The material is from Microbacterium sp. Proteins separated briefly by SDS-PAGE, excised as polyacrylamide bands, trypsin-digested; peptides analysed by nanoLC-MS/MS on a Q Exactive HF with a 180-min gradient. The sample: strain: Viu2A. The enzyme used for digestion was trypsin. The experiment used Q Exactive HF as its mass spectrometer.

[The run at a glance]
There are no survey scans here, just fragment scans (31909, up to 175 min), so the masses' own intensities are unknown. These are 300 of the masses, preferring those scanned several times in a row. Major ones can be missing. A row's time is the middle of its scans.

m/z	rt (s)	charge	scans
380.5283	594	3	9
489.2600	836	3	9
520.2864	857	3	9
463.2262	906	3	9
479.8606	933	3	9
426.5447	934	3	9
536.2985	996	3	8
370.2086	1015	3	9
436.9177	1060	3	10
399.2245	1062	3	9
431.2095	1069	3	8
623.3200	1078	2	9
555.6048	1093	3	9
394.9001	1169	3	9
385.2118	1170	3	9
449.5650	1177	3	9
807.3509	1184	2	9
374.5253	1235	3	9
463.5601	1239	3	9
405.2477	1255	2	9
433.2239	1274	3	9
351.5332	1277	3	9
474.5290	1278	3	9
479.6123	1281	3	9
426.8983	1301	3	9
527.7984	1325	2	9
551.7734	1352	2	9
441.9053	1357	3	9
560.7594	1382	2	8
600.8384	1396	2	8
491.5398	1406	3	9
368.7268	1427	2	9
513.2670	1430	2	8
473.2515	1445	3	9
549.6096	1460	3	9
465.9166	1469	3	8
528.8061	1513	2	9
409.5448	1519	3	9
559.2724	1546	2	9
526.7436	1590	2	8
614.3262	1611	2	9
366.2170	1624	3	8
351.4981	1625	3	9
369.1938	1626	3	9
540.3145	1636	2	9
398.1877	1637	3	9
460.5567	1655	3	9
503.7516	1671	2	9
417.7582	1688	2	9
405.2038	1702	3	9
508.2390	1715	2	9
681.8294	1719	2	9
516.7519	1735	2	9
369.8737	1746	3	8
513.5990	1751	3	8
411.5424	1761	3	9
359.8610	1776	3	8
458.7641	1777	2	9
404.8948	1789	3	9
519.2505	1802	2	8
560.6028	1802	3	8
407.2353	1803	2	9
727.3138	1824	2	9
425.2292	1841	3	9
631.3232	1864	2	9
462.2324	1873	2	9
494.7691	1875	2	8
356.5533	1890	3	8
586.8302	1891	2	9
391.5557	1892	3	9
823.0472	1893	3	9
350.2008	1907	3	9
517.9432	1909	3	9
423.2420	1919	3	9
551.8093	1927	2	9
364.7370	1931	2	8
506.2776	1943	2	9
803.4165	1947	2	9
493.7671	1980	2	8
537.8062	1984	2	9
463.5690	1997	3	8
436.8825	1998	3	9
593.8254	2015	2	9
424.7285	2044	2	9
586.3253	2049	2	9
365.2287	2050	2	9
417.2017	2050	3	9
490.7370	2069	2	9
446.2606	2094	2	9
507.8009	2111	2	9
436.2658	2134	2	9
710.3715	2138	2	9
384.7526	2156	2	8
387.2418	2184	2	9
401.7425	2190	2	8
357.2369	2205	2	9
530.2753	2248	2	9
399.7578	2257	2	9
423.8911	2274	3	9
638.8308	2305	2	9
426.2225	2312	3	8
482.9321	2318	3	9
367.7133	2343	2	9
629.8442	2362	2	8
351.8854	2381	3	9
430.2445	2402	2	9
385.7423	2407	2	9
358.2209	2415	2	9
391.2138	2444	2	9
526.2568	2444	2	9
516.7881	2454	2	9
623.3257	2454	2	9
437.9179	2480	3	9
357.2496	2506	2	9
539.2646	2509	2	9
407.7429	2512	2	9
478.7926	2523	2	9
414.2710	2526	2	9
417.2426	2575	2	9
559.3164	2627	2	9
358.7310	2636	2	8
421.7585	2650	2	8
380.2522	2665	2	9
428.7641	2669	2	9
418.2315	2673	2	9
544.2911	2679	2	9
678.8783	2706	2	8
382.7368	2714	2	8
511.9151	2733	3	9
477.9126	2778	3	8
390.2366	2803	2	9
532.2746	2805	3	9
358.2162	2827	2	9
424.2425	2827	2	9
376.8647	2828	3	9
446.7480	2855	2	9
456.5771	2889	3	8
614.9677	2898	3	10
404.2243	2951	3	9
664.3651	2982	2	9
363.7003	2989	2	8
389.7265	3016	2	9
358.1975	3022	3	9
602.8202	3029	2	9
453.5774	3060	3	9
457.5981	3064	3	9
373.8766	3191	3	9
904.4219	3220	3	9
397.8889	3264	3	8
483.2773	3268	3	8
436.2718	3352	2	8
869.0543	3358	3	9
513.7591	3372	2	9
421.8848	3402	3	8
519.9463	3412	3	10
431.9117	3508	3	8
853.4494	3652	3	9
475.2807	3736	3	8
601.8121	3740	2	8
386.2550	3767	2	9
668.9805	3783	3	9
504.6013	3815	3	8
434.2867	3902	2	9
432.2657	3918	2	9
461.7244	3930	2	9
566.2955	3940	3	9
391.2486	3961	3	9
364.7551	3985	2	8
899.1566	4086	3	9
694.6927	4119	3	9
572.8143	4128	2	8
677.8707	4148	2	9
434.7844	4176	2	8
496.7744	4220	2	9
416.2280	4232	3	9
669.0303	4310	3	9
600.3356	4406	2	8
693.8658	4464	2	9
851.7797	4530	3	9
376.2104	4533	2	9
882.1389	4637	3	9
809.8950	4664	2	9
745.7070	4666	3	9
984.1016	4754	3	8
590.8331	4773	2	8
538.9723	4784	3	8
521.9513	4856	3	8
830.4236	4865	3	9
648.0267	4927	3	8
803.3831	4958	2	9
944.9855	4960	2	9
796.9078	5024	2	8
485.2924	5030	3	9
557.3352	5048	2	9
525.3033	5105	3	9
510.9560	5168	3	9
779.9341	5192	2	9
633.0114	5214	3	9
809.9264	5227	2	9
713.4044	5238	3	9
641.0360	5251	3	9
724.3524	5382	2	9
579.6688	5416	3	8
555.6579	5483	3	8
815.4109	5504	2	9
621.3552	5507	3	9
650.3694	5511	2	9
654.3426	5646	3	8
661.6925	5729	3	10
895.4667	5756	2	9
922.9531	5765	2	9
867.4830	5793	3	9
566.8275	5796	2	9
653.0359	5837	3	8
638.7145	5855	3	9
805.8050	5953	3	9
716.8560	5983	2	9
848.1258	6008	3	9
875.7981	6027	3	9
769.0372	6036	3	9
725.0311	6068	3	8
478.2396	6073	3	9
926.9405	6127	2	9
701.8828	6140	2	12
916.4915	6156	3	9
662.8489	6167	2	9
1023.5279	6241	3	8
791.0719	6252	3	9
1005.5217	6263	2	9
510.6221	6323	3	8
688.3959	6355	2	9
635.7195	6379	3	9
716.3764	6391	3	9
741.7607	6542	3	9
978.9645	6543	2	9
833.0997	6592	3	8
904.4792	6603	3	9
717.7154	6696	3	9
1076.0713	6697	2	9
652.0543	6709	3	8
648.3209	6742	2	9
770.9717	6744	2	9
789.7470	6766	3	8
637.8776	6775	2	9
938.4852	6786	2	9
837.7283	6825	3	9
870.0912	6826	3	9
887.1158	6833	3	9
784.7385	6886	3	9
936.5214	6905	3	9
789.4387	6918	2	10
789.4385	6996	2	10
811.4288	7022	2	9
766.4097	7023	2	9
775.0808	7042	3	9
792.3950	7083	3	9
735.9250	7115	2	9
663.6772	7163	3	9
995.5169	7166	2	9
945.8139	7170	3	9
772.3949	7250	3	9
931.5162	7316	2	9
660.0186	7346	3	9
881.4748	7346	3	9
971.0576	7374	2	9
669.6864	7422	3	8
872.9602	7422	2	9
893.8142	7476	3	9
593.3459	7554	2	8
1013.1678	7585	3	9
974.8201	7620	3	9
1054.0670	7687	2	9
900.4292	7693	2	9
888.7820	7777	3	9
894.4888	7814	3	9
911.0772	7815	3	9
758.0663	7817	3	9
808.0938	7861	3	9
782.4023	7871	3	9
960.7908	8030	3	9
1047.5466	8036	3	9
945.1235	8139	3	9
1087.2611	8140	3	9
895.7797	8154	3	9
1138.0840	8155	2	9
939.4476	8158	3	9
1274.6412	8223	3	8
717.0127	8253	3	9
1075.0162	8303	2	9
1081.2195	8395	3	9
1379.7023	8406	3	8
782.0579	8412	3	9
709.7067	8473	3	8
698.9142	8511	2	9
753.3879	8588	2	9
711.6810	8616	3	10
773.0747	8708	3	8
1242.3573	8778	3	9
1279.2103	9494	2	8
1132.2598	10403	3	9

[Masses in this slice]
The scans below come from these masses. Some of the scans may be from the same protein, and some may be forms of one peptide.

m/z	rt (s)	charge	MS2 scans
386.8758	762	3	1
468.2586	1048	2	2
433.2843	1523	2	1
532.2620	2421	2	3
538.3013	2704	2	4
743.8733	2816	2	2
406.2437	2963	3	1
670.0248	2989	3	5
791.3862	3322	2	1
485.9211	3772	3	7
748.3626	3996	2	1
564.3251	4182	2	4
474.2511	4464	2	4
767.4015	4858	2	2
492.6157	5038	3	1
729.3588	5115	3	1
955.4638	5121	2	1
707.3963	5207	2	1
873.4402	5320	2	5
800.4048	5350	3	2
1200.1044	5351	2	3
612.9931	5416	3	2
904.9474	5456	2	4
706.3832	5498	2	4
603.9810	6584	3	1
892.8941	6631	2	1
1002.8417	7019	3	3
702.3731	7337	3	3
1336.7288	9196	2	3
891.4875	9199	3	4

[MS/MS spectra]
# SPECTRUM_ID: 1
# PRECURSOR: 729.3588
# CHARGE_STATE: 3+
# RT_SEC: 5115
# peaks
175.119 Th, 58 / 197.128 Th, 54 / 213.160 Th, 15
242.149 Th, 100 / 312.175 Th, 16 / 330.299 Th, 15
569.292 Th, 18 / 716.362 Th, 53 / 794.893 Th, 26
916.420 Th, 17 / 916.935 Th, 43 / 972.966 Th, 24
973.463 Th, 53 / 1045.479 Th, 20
Peptide candidates:
1) AAVLEDLGRTDEAEFWAHR (0.90)
Protein: Primosomal protein (PWF71_06030, A0AAJ5VDH8, Microbacterium maritypicum)
Assignments: y(1) (175.119) | internal-VL (213.160) | b(3) (242.149) | y(2) (312.175) | y(4) (569.292) | y(5) (716.362) | y(15)++ (916.420) | y(16)++ (972.966) | y(16)++ M+1 (973.463) | y(8) (1045.479)

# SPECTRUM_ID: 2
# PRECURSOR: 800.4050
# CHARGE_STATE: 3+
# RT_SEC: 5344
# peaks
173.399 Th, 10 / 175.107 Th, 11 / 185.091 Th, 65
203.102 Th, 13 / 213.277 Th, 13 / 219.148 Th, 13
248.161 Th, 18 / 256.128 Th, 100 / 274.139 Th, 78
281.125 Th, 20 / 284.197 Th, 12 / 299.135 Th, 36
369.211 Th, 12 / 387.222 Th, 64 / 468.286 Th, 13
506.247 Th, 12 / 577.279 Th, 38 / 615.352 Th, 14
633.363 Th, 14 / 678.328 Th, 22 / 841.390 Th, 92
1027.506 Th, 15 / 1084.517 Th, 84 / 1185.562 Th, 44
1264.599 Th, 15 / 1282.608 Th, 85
Peptide candidates:
1) TTALVFVSPSNPTGSVYTAEETK (0.99)
Protein: Aminotransferase (F6W70_03125, A0AAD3ZZ84, Microbacterium maritypicum)
Assignments: a(2) (175.107) | b(2)-H2O (185.091) | b(2) (203.102) | y(2) (248.161) | b(3)-H2O (256.128) | b(3) (274.139) | internal-PSN-H2O (281.125) | internal-ALV (284.197) | internal-PSN (299.135) | b(4)-H2O (369.211) | b(4) (387.222) | b(5)-H2O (468.286) | y(4) (506.247) | y(5) (577.279) | b(6)-H2O (615.352) | b(6) (633.363) | y(6) (678.328) | y(7) (841.390) | y(9) (1027.506) | y(10) (1084.517) | y(11) (1185.562) | y(12)-H2O (1264.599) | y(12) (1282.608)

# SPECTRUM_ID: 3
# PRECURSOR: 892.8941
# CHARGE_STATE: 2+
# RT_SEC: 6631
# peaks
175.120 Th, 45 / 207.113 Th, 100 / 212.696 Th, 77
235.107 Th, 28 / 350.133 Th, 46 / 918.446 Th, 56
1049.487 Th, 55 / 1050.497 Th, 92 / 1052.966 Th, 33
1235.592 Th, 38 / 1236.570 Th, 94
Peptide candidates:
1) SFDAEWMTVEEAVDR (0.90)
Protein: Ribosome hibernation promoting factor (raiA, A0AAD3X458, Microbacterium maritypicum)
Assignments: y(1) (175.120) | a(2) (207.113) | b(2) (235.107) | b(3) (350.133) | y(8) (918.446) | y(9) (1049.487)

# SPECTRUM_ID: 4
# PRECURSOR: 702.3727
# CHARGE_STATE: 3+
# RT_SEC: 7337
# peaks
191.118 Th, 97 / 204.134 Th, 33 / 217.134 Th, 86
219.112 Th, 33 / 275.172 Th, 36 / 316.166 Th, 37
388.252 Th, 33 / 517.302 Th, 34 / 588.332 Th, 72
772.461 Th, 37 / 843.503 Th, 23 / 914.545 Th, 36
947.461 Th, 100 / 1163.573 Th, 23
Peptide candidates:
1) AFQSDRLEPFAAALAELAGK (0.99)
Protein: ornithine aminotransferase (rocD, A0A4Y4BBV9, Microbacterium maritypicum)
Assignments: a(2) (191.118) | y(2) (204.134) | b(2) (219.112) | y(3) (275.172) | internal-PFA (316.166) | y(4) (388.252) | y(5) (517.302) | y(6) (588.332) | y(8) (772.461) | y(9) (843.503) | y(10) (914.545) | b(8) (947.461)

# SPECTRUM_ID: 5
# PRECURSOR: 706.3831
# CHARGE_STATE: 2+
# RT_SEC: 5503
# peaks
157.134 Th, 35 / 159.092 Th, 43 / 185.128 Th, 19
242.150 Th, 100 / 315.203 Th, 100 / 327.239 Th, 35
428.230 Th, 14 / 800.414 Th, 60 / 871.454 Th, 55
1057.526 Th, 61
Peptide candidates:
1) IAGLWAGVDVDPAK (0.90)
Protein: ornithine aminotransferase (rocD, A0A4Y4BBV9, Microbacterium maritypicum)
Assignments: a(2) (157.134) | imm(W) (159.092) | b(2) (185.128) | b(3) (242.150) | y(3) (315.203) | internal-AGLW (428.230) | y(8) (800.414) | y(9) (871.454) | y(10) (1057.526)

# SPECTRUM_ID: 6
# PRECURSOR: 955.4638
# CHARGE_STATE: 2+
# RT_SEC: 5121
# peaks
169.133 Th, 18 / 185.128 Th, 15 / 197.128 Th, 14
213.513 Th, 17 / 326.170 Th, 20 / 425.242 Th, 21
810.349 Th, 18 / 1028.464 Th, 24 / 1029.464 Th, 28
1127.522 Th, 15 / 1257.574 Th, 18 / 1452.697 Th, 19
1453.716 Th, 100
Peptide candidates:
1) LADGTPVEVFAGADQEYK (0.90)
Protein: Aminotransferase (F6W70_03125, A0AAD3ZZ84, Microbacterium maritypicum)
Assignments: internal-PV-CO (169.133) | b(2) (185.128) | internal-PV (197.128) | internal-PVE (326.170) | y(7) (810.349) | y(9) (1028.464) | y(9) M+1 (1029.464) | y(10) (1127.522) | y(13) (1452.697)

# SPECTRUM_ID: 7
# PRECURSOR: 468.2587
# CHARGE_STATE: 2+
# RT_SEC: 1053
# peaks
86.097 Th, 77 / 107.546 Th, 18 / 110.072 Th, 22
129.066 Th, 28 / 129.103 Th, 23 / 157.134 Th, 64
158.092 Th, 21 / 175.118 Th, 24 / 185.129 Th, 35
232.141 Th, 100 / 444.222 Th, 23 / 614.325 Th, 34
Peptide candidates:
1) ALHAVPDGR (0.99)
Protein: DNA starvation/stationary phase protection protein (F6W70_05315, A0AAD3X3Y5, Microbacterium maritypicum)
Assignments: imm(L/I) (86.097) | imm(H) (110.072) | a(2) (157.134) | y(1)-NH3 (158.092) | y(1) (175.118) | b(2) (185.129) | y(2) (232.141) | y(4) (444.222) | y(6) (614.325)

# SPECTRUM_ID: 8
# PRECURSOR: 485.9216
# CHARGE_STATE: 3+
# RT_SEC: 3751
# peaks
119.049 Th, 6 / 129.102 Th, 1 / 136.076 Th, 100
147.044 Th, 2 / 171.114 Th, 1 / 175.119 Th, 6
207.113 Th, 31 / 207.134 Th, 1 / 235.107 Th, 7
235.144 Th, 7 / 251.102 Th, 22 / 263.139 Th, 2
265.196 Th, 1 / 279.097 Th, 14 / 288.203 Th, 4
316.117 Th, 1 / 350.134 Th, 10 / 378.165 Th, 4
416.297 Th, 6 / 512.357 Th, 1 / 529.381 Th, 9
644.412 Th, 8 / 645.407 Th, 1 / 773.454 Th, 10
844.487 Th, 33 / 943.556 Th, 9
Peptide candidates:
1) YADYVAEDIKIR (0.99)
Protein: 30S ribosomal protein S3 (rpsC, A0ACD4B4N2, Microbacterium maritypicum)
Assignments: imm(Y) (136.076) | internal-VA (171.114) | y(1) (175.119) | a(2) (207.113) | b(2) (235.107) | internal-YV-CO (235.144) | internal-DY-CO (251.102) | internal-YV (263.139) | y(4)++ (265.196) | internal-DY (279.097) | y(2) (288.203) | b(3) (350.134) | internal-DYV (378.165) | y(3) (416.297) | y(4)-NH3 (512.357) | y(4) (529.381) | y(5) (644.412) | y(6) (773.454) | y(7) (844.487) | y(8) (943.556)

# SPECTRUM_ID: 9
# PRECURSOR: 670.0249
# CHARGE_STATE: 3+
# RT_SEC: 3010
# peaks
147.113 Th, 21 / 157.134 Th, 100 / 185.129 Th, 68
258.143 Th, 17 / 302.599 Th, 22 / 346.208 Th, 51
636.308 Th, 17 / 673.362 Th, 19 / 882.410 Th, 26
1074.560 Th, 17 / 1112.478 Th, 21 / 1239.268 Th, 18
Peptide candidates:
1) IAGNLQSHLTSNVNNVAQK (0.90)
Protein: Aminotransferase (F6W70_03125, A0AAD3ZZ84, Microbacterium maritypicum)
Assignments: y(1) (147.113) | a(2) (157.134) | b(2) (185.129) | y(2)-NH3 (258.143) | y(3) (346.208) | y(6) (673.362) | y(10) (1074.560)

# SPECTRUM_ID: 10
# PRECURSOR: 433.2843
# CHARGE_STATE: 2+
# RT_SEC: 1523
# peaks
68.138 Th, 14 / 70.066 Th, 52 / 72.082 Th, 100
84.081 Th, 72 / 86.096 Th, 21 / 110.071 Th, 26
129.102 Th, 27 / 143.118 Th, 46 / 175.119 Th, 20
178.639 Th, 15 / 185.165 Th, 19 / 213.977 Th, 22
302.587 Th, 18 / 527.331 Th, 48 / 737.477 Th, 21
Peptide candidates:
1) KPLPVVGR (0.90)
Protein: D-arabinono-1,4-lactone oxidase (PWF71_11395, A0AAJ5SI63, Microbacterium maritypicum)
Assignments: imm(P) (70.066) | imm(V) (72.082) | imm(K-NH3) (84.081) | imm(L/I) (86.096) | y(1) (175.119) | y(5) (527.331) | y(7) (737.477)

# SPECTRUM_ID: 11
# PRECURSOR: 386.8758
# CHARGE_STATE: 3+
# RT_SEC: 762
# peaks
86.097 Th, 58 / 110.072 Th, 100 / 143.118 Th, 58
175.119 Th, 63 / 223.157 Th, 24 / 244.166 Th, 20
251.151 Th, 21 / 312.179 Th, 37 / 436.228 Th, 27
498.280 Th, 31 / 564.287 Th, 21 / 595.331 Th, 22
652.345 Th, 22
Peptide candidates:
1) HLQGAGPSVHR (0.99)
Protein: Alpha/beta hydrolase (F6W70_11400, A0AAD3X264, Microbacterium maritypicum)
Assignments: imm(L/I) (86.097) | imm(H) (110.072) | y(1) (175.119) | a(2) (223.157) | b(2) (251.151) | y(2) (312.179) | b(4) (436.228) | y(4) (498.280) | b(6) (564.287) | y(5) (595.331) | y(6) (652.345)

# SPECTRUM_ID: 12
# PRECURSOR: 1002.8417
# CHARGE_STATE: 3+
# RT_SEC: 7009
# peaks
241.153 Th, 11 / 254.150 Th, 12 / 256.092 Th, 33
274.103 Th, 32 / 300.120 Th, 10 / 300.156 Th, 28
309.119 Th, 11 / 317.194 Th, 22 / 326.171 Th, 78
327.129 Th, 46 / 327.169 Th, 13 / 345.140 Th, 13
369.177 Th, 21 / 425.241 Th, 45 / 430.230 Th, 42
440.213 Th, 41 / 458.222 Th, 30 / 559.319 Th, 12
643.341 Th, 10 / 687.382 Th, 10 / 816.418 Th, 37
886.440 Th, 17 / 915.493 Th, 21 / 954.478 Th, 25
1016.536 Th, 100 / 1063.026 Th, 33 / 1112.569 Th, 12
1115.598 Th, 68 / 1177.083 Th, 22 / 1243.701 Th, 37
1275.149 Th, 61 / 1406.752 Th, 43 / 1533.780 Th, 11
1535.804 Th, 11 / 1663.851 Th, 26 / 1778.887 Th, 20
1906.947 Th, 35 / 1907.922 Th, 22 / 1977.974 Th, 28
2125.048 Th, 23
Peptide candidates:
1) LADGTPVEVFAGADQEYKVTVEQLEAAR (0.99)
Protein: Aminotransferase (F6W70_03125, A0AAD3ZZ84, Microbacterium maritypicum)
Assignments: internal-DGT-H2O (256.092) | internal-DGT (274.103) | b(3) (300.156) | y(3) (317.194) | internal-PVE (326.171) | internal-ADGT (345.140) | internal-PVEV (425.241) | a(5) (430.230) | b(5)-H2O (440.213) | b(5) (458.222) | y(5) (559.319) | internal-PVEVFA (643.341) | y(6) (687.382) | y(7) (816.418) | y(8) (915.493) | y(9) (1016.536) | y(19)++ (1063.026) | y(20)++ (1112.569) | y(10) (1115.598) | y(21)++ (1177.083) | y(11) (1243.701) | y(23)++ (1275.149) | y(12) (1406.752) | y(13) (1535.804) | y(14) (1663.851) | y(15) (1778.887) | y(17) (1906.947) | y(18) (1977.974) | y(19) (2125.048)

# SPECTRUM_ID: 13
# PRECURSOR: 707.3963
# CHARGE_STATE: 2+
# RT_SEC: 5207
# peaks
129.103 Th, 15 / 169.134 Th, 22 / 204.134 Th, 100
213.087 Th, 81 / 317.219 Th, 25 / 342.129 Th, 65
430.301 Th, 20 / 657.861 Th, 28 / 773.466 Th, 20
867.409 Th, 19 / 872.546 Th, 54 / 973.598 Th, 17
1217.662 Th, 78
Peptide candidates:
1) VPDETVELTLIGK (0.99)
Protein: Ribosome hibernation promoting factor (raiA, A0AAD3X458, Microbacterium maritypicum)
Assignments: y(1)-H2O (129.103) | a(2) (169.134) | y(2) (204.134) | internal-PD (213.087) | y(3) (317.219) | internal-PDE (342.129) | y(4) (430.301) | y(12)++ (657.861) | y(8) (872.546) | y(9) (973.598) | y(11) (1217.662)

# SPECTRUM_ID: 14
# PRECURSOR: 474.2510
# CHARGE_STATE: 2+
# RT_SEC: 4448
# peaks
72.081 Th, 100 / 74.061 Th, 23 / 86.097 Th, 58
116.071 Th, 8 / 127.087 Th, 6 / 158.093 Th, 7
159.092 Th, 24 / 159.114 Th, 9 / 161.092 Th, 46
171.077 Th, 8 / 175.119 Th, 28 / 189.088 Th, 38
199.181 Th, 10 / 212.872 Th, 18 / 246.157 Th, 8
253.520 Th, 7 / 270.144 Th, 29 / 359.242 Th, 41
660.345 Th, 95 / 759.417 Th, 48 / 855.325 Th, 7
Peptide candidates:
1) TSVWDLAR (0.99)
Protein: Uncharacterized protein (PWF71_04930, A0AAJ5VD53, Microbacterium maritypicum)
Assignments: imm(V) (72.081) | a(1) (74.061) | imm(L/I) (86.097) | y(1)-NH3 (158.093) | imm(W) (159.092) | a(2) (161.092) | b(2)-H2O (171.077) | y(1) (175.119) | b(2) (189.088) | y(2) (246.157) | b(3)-H2O (270.144) | y(3) (359.242) | y(5) (660.345) | y(6) (759.417)

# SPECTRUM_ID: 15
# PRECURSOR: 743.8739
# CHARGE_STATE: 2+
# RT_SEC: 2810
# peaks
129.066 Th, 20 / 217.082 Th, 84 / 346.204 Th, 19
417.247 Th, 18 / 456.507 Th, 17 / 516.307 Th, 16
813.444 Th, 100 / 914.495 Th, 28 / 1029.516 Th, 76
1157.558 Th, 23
Peptide candidates:
1) TDIQDTPAEVAAQK (0.99)
Protein: Acetylglutamate kinase (argB, A0ACD4B9X3, Microbacterium maritypicum)
Assignments: b(2) (217.082) | y(3) (346.204) | y(4) (417.247) | y(5) (516.307) | y(8) (813.444) | y(9) (914.495) | y(10) (1029.516) | y(11) (1157.558)

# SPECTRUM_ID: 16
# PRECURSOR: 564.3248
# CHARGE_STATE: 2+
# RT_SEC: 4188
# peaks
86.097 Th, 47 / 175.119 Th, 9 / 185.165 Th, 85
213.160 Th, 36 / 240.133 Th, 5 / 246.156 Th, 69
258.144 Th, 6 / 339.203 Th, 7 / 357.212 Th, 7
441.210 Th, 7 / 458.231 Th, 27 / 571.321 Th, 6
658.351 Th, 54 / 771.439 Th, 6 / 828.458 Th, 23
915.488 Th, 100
Peptide candidates:
1) VLSGISLPDAR (0.99)
Protein: Uncharacterized protein (PWF71_04930, A0AAJ5VD53, Microbacterium maritypicum)
Assignments: imm(L/I) (86.097) | y(1) (175.119) | a(2) (185.165) | b(2) (213.160) | internal-LSG-H2O (240.133) | y(2) (246.156) | internal-LSG (258.144) | b(4)-H2O (339.203) | b(4) (357.212) | y(4)-NH3 (441.210) | y(4) (458.231) | y(5) (571.321) | y(6) (658.351) | y(7) (771.439) | y(8) (828.458) | y(9) (915.488)

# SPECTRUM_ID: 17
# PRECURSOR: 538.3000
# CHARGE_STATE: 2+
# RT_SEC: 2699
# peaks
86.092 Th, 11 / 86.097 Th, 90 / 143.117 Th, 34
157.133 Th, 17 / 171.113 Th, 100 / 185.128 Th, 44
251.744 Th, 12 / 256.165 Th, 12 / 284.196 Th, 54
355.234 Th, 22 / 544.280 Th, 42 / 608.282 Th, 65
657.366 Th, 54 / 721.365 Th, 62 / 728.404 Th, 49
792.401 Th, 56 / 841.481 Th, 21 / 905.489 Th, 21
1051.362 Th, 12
Peptide candidates:
1) VALAIAM[Oxidation]SGAR (0.90)
Protein: Primosomal protein (PWF71_06030, A0AAJ5VDH8, Microbacterium maritypicum)
Assignments: imm(L/I) (86.097) | a(2) (143.117) | internal-AL-CO (157.133) | b(2) (171.113) | internal-AL (185.128) | internal-ALA (256.165) | b(3) (284.196) | b(4) (355.234) | y(6)-CH4SO (544.280) | y(6) (608.282) | y(7)-CH4SO (657.366) | y(7) (721.365) | y(8)-CH4SO (728.404) | y(8) (792.401) | y(9) (905.489)

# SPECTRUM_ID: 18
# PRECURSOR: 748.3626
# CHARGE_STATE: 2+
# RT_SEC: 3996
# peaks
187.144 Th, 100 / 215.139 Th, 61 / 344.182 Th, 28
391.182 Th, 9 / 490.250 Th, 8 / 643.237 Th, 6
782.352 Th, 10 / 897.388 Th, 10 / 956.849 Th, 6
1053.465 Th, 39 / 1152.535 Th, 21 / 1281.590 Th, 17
Peptide candidates:
1) TLEVGVDYEVDEK (0.99)
Protein: Protein translocase subunit SecA (secA, A0AAJ5V9M0, Microbacterium maritypicum)
Assignments: a(2) (187.144) | b(2) (215.139) | b(3) (344.182) | y(3) (391.182) | y(4) (490.250) | y(6) (782.352) | y(7) (897.388) | y(9) (1053.465) | y(10) (1152.535) | y(11) (1281.590)

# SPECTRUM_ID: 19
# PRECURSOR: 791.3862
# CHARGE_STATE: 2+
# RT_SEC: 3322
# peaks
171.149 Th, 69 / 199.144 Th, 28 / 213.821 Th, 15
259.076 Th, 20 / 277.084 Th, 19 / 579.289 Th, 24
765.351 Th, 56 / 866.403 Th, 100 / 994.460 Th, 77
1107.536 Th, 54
Peptide candidates:
1) VVEM[Oxidation]LQTGEFQER (0.99)
Protein: ornithine aminotransferase (rocD, A0A4Y4BBV9, Microbacterium maritypicum)
Assignments: a(2) (171.149) | b(2) (199.144) | internal-EM[Oxidation]-H2O (259.076) | internal-EM[Oxidation] (277.084) | y(4) (579.289) | y(6) (765.351) | y(7) (866.403) | y(8) (994.460) | y(9) (1107.536)

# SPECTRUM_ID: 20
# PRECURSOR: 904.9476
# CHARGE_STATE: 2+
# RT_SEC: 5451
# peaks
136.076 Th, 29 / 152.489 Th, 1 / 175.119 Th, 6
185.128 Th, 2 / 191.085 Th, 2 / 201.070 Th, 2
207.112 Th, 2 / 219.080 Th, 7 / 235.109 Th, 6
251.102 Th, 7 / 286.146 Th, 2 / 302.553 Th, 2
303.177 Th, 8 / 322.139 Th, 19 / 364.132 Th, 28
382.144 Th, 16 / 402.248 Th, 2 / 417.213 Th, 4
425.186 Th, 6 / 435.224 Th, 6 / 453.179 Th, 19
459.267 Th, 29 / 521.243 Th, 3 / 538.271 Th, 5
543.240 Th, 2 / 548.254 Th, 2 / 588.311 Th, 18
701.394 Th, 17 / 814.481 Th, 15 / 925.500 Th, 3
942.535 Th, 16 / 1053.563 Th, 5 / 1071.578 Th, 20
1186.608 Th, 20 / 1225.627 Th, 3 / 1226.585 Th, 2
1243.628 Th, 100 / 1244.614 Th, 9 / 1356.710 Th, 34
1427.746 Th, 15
Peptide candidates:
1) MSYALGDEQLLEGVQR (0.99)
Protein: Aminotransferase (F6W70_03125, A0AAD3ZZ84, Microbacterium maritypicum)
Assignments: imm(Y) (136.076) | y(1) (175.119) | internal-AL (185.128) | a(2) (191.085) | b(2)-H2O (201.070) | internal-YA-CO (207.112) | b(2) (219.080) | internal-YA (235.109) | internal-SY (251.102) | y(2) (303.177) | internal-SYA (322.139) | b(3)-H2O (364.132) | b(3) (382.144) | y(3) (402.248) | a(4) (425.186) | internal-SYAL (435.224) | b(4) (453.179) | y(4) (459.267) | b(5)-H2O (548.254) | y(5) (588.311) | y(6) (701.394) | y(7) (814.481) | y(8) (942.535) | y(9)-H2O (1053.563) | y(9) (1071.578) | y(10) (1186.608) | y(11)-H2O (1225.627) | y(11) (1243.628) | y(12) (1356.710) | y(13) (1427.746)

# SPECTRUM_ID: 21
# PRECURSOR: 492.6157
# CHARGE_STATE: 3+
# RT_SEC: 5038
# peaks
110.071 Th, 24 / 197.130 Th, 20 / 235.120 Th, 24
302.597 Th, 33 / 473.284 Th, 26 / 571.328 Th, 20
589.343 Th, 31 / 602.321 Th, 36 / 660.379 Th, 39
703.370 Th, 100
Peptide candidates:
1) HPALVAALTEQLGR (0.90)
Protein: ornithine aminotransferase (rocD, A0A4Y4BBV9, Microbacterium maritypicum)
Assignments: imm(H) (110.071) | b(2) (235.120) | y(4) (473.284) | b(6)-H2O (571.328) | b(6) (589.343) | y(5) (602.321) | b(7) (660.379) | y(6) (703.370)

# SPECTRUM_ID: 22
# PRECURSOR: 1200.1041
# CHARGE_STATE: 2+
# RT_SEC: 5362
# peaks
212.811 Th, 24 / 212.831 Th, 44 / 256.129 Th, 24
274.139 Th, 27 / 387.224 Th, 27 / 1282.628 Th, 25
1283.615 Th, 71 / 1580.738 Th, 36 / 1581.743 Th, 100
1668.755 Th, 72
The same neutral mass as scan 2, at another charge and at about the same time. Shared peaks include that scan's b(3), b(4) and y(12).
Peptide candidates:
1) TTALVFVSPSNPTGSVYTAEETK (0.60)
Protein: Aminotransferase (F6W70_03125, A0AAD3ZZ84, Microbacterium maritypicum), if the peptide is right
Assignments: b(3)-H2O (256.129) | b(3) (274.139) | b(4) (387.224) | y(12) (1282.628) | y(15) (1580.738)

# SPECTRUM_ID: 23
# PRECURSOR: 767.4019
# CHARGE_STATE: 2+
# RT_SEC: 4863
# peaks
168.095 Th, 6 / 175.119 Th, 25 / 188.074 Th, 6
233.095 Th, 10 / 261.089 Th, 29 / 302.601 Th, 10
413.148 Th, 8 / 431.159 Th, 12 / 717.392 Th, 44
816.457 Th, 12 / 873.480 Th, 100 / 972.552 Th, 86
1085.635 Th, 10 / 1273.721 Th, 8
Peptide candidates:
1) METSIVGVGVGITDR (0.99)
Protein: Ribosome hibernation promoting factor (raiA, A0AAD3X458, Microbacterium maritypicum)
Assignments: y(1) (175.119) | a(2) (233.095) | b(2) (261.089) | b(4)-H2O (431.159) | y(7) (717.392) | y(8) (816.457) | y(9) (873.480) | y(10) (972.552) | y(11) (1085.635) | y(13) (1273.721)

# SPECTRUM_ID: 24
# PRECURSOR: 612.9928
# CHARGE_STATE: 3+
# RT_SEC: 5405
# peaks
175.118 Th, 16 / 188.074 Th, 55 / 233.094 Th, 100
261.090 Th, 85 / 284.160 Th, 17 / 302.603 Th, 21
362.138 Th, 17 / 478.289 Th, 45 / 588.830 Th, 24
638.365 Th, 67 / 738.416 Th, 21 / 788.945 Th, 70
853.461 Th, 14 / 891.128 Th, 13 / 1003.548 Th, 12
Peptide candidates:
1) METSIVGVGVGITDRFR (0.90)
Protein: Ribosome hibernation promoting factor (raiA, A0AAD3X458, Microbacterium maritypicum)
Assignments: y(1) (175.118) | a(2) (233.094) | b(2) (261.090) | b(3) (362.138) | y(3) (478.289) | y(11)++ (588.830) | y(12)++ (638.365) | y(14)++ (738.416) | y(15)++ (788.945) | y(16)++ (853.461) | y(9)-NH3 (1003.548)

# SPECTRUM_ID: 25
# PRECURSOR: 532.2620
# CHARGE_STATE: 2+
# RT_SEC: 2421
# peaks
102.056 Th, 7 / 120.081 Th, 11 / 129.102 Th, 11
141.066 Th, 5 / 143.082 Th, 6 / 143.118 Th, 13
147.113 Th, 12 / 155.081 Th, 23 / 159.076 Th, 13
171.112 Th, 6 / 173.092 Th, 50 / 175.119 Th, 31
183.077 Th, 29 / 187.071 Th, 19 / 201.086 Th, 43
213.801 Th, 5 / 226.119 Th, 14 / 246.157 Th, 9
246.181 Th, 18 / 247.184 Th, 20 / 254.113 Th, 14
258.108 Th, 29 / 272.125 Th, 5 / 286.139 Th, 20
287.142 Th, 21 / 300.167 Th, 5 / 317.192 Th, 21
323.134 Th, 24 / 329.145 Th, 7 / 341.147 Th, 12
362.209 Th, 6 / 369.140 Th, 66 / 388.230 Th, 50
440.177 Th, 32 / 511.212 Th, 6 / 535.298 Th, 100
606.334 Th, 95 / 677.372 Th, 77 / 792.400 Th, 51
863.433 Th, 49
Peptide candidates:
1) EAADAAFAAAR (0.99)
Protein: Xaa-Pro aminopeptidase (F6W70_05575, A0AAD3ZZT5, Microbacterium maritypicum)
Assignments: a(1) (102.056) | imm(F) (120.081) | internal-AA (143.082) | internal-AD-CO (159.076) | a(2) (173.092) | y(1) (175.119) | b(2)-H2O (183.077) | internal-AD (187.071) | b(2) (201.086) | y(2) (246.157) | b(3)-H2O (254.113) | internal-AAD (258.108) | b(3) (272.125) | y(3)-NH3 (300.167) | y(3) (317.192) | internal-AADA (329.145) | b(4)-H2O (369.140) | y(4) (388.230) | b(5)-H2O (440.177) | b(6)-H2O (511.212) | y(5) (535.298) | y(6) (606.334) | y(7) (677.372) | y(8) (792.400) | y(9) (863.433)

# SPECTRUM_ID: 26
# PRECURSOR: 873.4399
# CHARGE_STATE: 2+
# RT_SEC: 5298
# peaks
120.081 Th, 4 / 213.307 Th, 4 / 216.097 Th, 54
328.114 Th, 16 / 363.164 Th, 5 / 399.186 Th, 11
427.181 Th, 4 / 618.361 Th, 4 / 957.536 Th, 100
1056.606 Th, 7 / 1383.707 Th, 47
Peptide candidates:
1) TNFPDDVPIESGLVSR (0.90)
Protein: Protein translocase subunit SecA (secA, A0AAJ5V9M0, Microbacterium maritypicum)
Assignments: imm(F) (120.081) | b(2) (216.097) | internal-PDD (328.114) | b(3) (363.164) | internal-PDDV (427.181) | y(6) (618.361) | y(9) (957.536) | y(10) (1056.606) | y(13) (1383.707)

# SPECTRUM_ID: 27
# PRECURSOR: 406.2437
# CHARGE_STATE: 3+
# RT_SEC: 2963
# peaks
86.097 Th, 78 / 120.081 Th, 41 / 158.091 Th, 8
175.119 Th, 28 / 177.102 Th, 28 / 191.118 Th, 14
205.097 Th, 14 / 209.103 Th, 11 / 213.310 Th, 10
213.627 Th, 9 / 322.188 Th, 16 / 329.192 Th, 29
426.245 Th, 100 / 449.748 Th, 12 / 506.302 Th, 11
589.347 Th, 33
Peptide candidates:
1) AHLIATIAPGPR (0.99)
Protein: Uncharacterized protein (PWF71_04930, A0AAJ5VD53, Microbacterium maritypicum)
Assignments: imm(L/I) (86.097) | y(1)-NH3 (158.091) | y(1) (175.119) | b(2) (209.103) | y(4)++ (213.627) | b(3) (322.188) | y(3) (329.192) | y(4) (426.245) | b(5) (506.302) | b(6)-H2O (589.347)

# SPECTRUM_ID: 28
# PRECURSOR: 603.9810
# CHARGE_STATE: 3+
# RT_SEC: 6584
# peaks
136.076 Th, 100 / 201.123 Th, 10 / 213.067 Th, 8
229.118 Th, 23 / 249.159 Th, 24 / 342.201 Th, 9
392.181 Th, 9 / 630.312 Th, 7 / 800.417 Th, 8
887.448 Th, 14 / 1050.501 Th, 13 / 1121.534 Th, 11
Peptide candidates:
1) YLDLLAAYSAVNFGHR (0.90)
Protein: ornithine aminotransferase (rocD, A0A4Y4BBV9, Microbacterium maritypicum)
Assignments: imm(Y) (136.076) | internal-LD-CO (201.123) | internal-LD (229.118) | a(2) (249.159) | internal-LDL (342.201) | b(3) (392.181) | y(5) (630.312) | y(7) (800.417) | y(8) (887.448) | y(9) (1050.501) | y(10) (1121.534)

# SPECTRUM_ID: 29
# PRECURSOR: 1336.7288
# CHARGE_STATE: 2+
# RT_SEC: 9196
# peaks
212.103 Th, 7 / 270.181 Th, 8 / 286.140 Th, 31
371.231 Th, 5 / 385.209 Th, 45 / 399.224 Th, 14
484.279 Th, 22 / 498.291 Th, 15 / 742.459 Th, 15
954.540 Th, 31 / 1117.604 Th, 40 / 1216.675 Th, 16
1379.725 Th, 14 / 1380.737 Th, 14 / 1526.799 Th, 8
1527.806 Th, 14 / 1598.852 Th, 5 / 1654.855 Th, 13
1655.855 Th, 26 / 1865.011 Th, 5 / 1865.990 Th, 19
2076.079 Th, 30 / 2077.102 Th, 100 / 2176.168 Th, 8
Peptide candidates:
1) IDGLVVPNPLGAFYVYPDVQGLLGR (0.99)
Protein: Aminotransferase (F6W70_03125, A0AAD3ZZ84, Microbacterium maritypicum)
Assignments: internal-PN (212.103) | internal-GLV (270.181) | b(3) (286.140) | a(4) (371.231) | internal-DGLV (385.209) | b(4) (399.224) | b(5) (498.291) | y(7) (742.459) | y(9) (954.540) | y(10) (1117.604) | y(11) (1216.675) | y(12) (1379.725) | y(12) M+1 (1380.737) | y(13) (1526.799) | y(13) M+1 (1527.806) | y(15) (1654.855) | y(17) (1865.011) | y(19) (2076.079)

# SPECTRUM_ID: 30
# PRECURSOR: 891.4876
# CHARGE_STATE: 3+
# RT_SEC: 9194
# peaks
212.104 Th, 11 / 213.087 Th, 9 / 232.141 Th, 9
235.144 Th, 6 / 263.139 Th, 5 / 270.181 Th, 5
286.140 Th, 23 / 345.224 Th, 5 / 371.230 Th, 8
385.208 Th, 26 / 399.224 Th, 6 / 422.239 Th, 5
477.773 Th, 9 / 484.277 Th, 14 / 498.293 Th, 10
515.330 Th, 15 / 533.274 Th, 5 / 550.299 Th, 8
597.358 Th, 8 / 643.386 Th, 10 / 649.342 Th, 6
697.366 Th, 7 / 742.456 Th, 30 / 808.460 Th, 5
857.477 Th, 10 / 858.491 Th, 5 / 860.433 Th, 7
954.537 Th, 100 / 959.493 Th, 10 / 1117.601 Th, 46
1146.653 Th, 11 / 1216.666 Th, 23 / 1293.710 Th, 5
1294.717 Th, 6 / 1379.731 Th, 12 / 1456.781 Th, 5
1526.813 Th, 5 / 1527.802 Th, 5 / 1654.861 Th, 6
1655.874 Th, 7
The same neutral mass as scan 29, in a different charge state and at about the same time. The peaks in common include scan 29's b(5), y(7), y(9), y(10), y(11), y(12), y(13) and y(15).
Peptide candidates:
1) IDGLVVPNPLGAFYVYPDVQGLLGR (0.99)
Protein: Aminotransferase (F6W70_03125, A0AAD3ZZ84, Microbacterium maritypicum)
Assignments: internal-PN (212.104) | internal-PD (213.087) | y(2) (232.141) | internal-YV-CO (235.144) | internal-YV (263.139) | internal-GLV (270.181) | b(3) (286.140) | y(3) (345.224) | a(4) (371.230) | internal-DGLV (385.208) | b(4) (399.224) | internal-PNPL (422.239) | y(9)++ (477.773) | b(5) (498.293) | y(5) (515.330) | y(10)-H2O++ (550.299) | b(6) (597.358) | y(6) (643.386) | y(7) (742.456) | b(8) (808.460) | y(8) (857.477) | y(9) (954.537) | y(10) (1117.601) | b(12) (1146.653) | y(11) (1216.666) | b(13) (1293.710) | b(13) M+1 (1294.717) | y(12) (1379.731) | b(14) (1456.781) | y(13) (1526.813) | y(15) (1654.861) | y(15) M+1 (1655.874)

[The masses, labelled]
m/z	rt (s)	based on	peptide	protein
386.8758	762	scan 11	HLQGAGPSVHR	Alpha/beta hydrolase (A0AAD3X264)
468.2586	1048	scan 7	ALHAVPDGR	DNA starvation/stationary phase protection protein (A0AAD3X3Y5)
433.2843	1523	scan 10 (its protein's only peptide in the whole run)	KPLPVVGR	D-arabinono-1,4-lactone oxidase (A0AAJ5SI63) (rests on one peptide)
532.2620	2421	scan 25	EAADAAFAAAR	Xaa-Pro aminopeptidase (A0AAD3ZZT5)
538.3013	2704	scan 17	VALAIAM[Oxidation]SGAR	Primosomal protein (A0AAJ5VDH8)
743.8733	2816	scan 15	TDIQDTPAEVAAQK	argB
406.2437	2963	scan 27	AHLIATIAPGPR	Uncharacterized protein (A0AAJ5VD53)
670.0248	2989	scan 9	IAGNLQSHLTSNVNNVAQK	Aminotransferase (A0AAD3ZZ84)
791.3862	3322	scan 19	VVEM[Oxidation]LQTGEFQER	rocD
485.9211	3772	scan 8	YADYVAEDIKIR	rpsC
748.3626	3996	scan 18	TLEVGVDYEVDEK	secA
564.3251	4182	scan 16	VLSGISLPDAR	Uncharacterized protein (A0AAJ5VD53)
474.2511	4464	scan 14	TSVWDLAR	Uncharacterized protein (A0AAJ5VD53)
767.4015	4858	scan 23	METSIVGVGVGITDR	raiA
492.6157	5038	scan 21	HPALVAALTEQLGR	rocD
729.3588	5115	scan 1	AAVLEDLGRTDEAEFWAHR	Primosomal protein (A0AAJ5VDH8)
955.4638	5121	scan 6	LADGTPVEVFAGADQEYK	Aminotransferase (A0AAD3ZZ84)
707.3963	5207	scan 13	VPDETVELTLIGK	raiA
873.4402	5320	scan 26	TNFPDDVPIESGLVSR	secA
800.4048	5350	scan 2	TTALVFVSPSNPTGSVYTAEETK	Aminotransferase (A0AAD3ZZ84)
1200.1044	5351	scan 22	TTALVFVSPSNPTGSVYTAEETK (uncertain)	Aminotransferase (A0AAD3ZZ84), if the peptide is right
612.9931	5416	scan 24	METSIVGVGVGITDRFR	raiA
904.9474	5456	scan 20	MSYALGDEQLLEGVQR	Aminotransferase (A0AAD3ZZ84)
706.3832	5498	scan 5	IAGLWAGVDVDPAK	rocD
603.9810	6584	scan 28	YLDLLAAYSAVNFGHR	rocD
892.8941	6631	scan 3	SFDAEWMTVEEAVDR	raiA
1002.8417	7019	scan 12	LADGTPVEVFAGADQEYKVTVEQLEAAR	Aminotransferase (A0AAD3ZZ84)
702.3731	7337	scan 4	AFQSDRLEPFAAALAELAGK	rocD
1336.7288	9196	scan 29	IDGLVVPNPLGAFYVYPDVQGLLGR	Aminotransferase (A0AAD3ZZ84)
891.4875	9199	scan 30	IDGLVVPNPLGAFYVYPDVQGLLGR	Aminotransferase (A0AAD3ZZ84)

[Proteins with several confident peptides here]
- Scans 1 and 17: 2 peptides of Primosomal protein (PWF71_06030, A0AAJ5VDH8, Microbacterium maritypicum). These scans cover residues 472-482 and 517-535 of its 631 residues.
- Scans 2, 6, 9, 12, 20, 29 and 30: 6 peptides of Aminotransferase (F6W70_03125, A0AAD3ZZ84, Microbacterium maritypicum). These scans cover residues 138-165, 169-191, 263-281, 315-339 and 378-393 of its 399 residues. Scan 22 may belong here too.
- Scans 3, 13, 23 and 24: 4 peptides of Ribosome hibernation promoting factor (raiA, A0AAD3X458, Microbacterium maritypicum). These scans cover residues 1-17, 51-63 and 157-171 of its 218 residues.
- Scans 4, 5, 19, 21 and 28: 5 peptides of ornithine aminotransferase (rocD, A0A4Y4BBV9, Microbacterium maritypicum). These scans cover residues 43-72, 79-98, 300-312 and 337-350 of its 401 residues.
- Scans 14, 16 and 27: 3 peptides of Uncharacterized protein (PWF71_04930, A0AAJ5VD53, Microbacterium maritypicum). These scans cover residues 61-72 and 176-194 of its 240 residues.
- Scans 18 and 26: 2 peptides of Protein translocase subunit SecA (secA, A0AAJ5V9M0, Microbacterium maritypicum). These scans cover residues 245-257 and 607-622 of its 933 residues.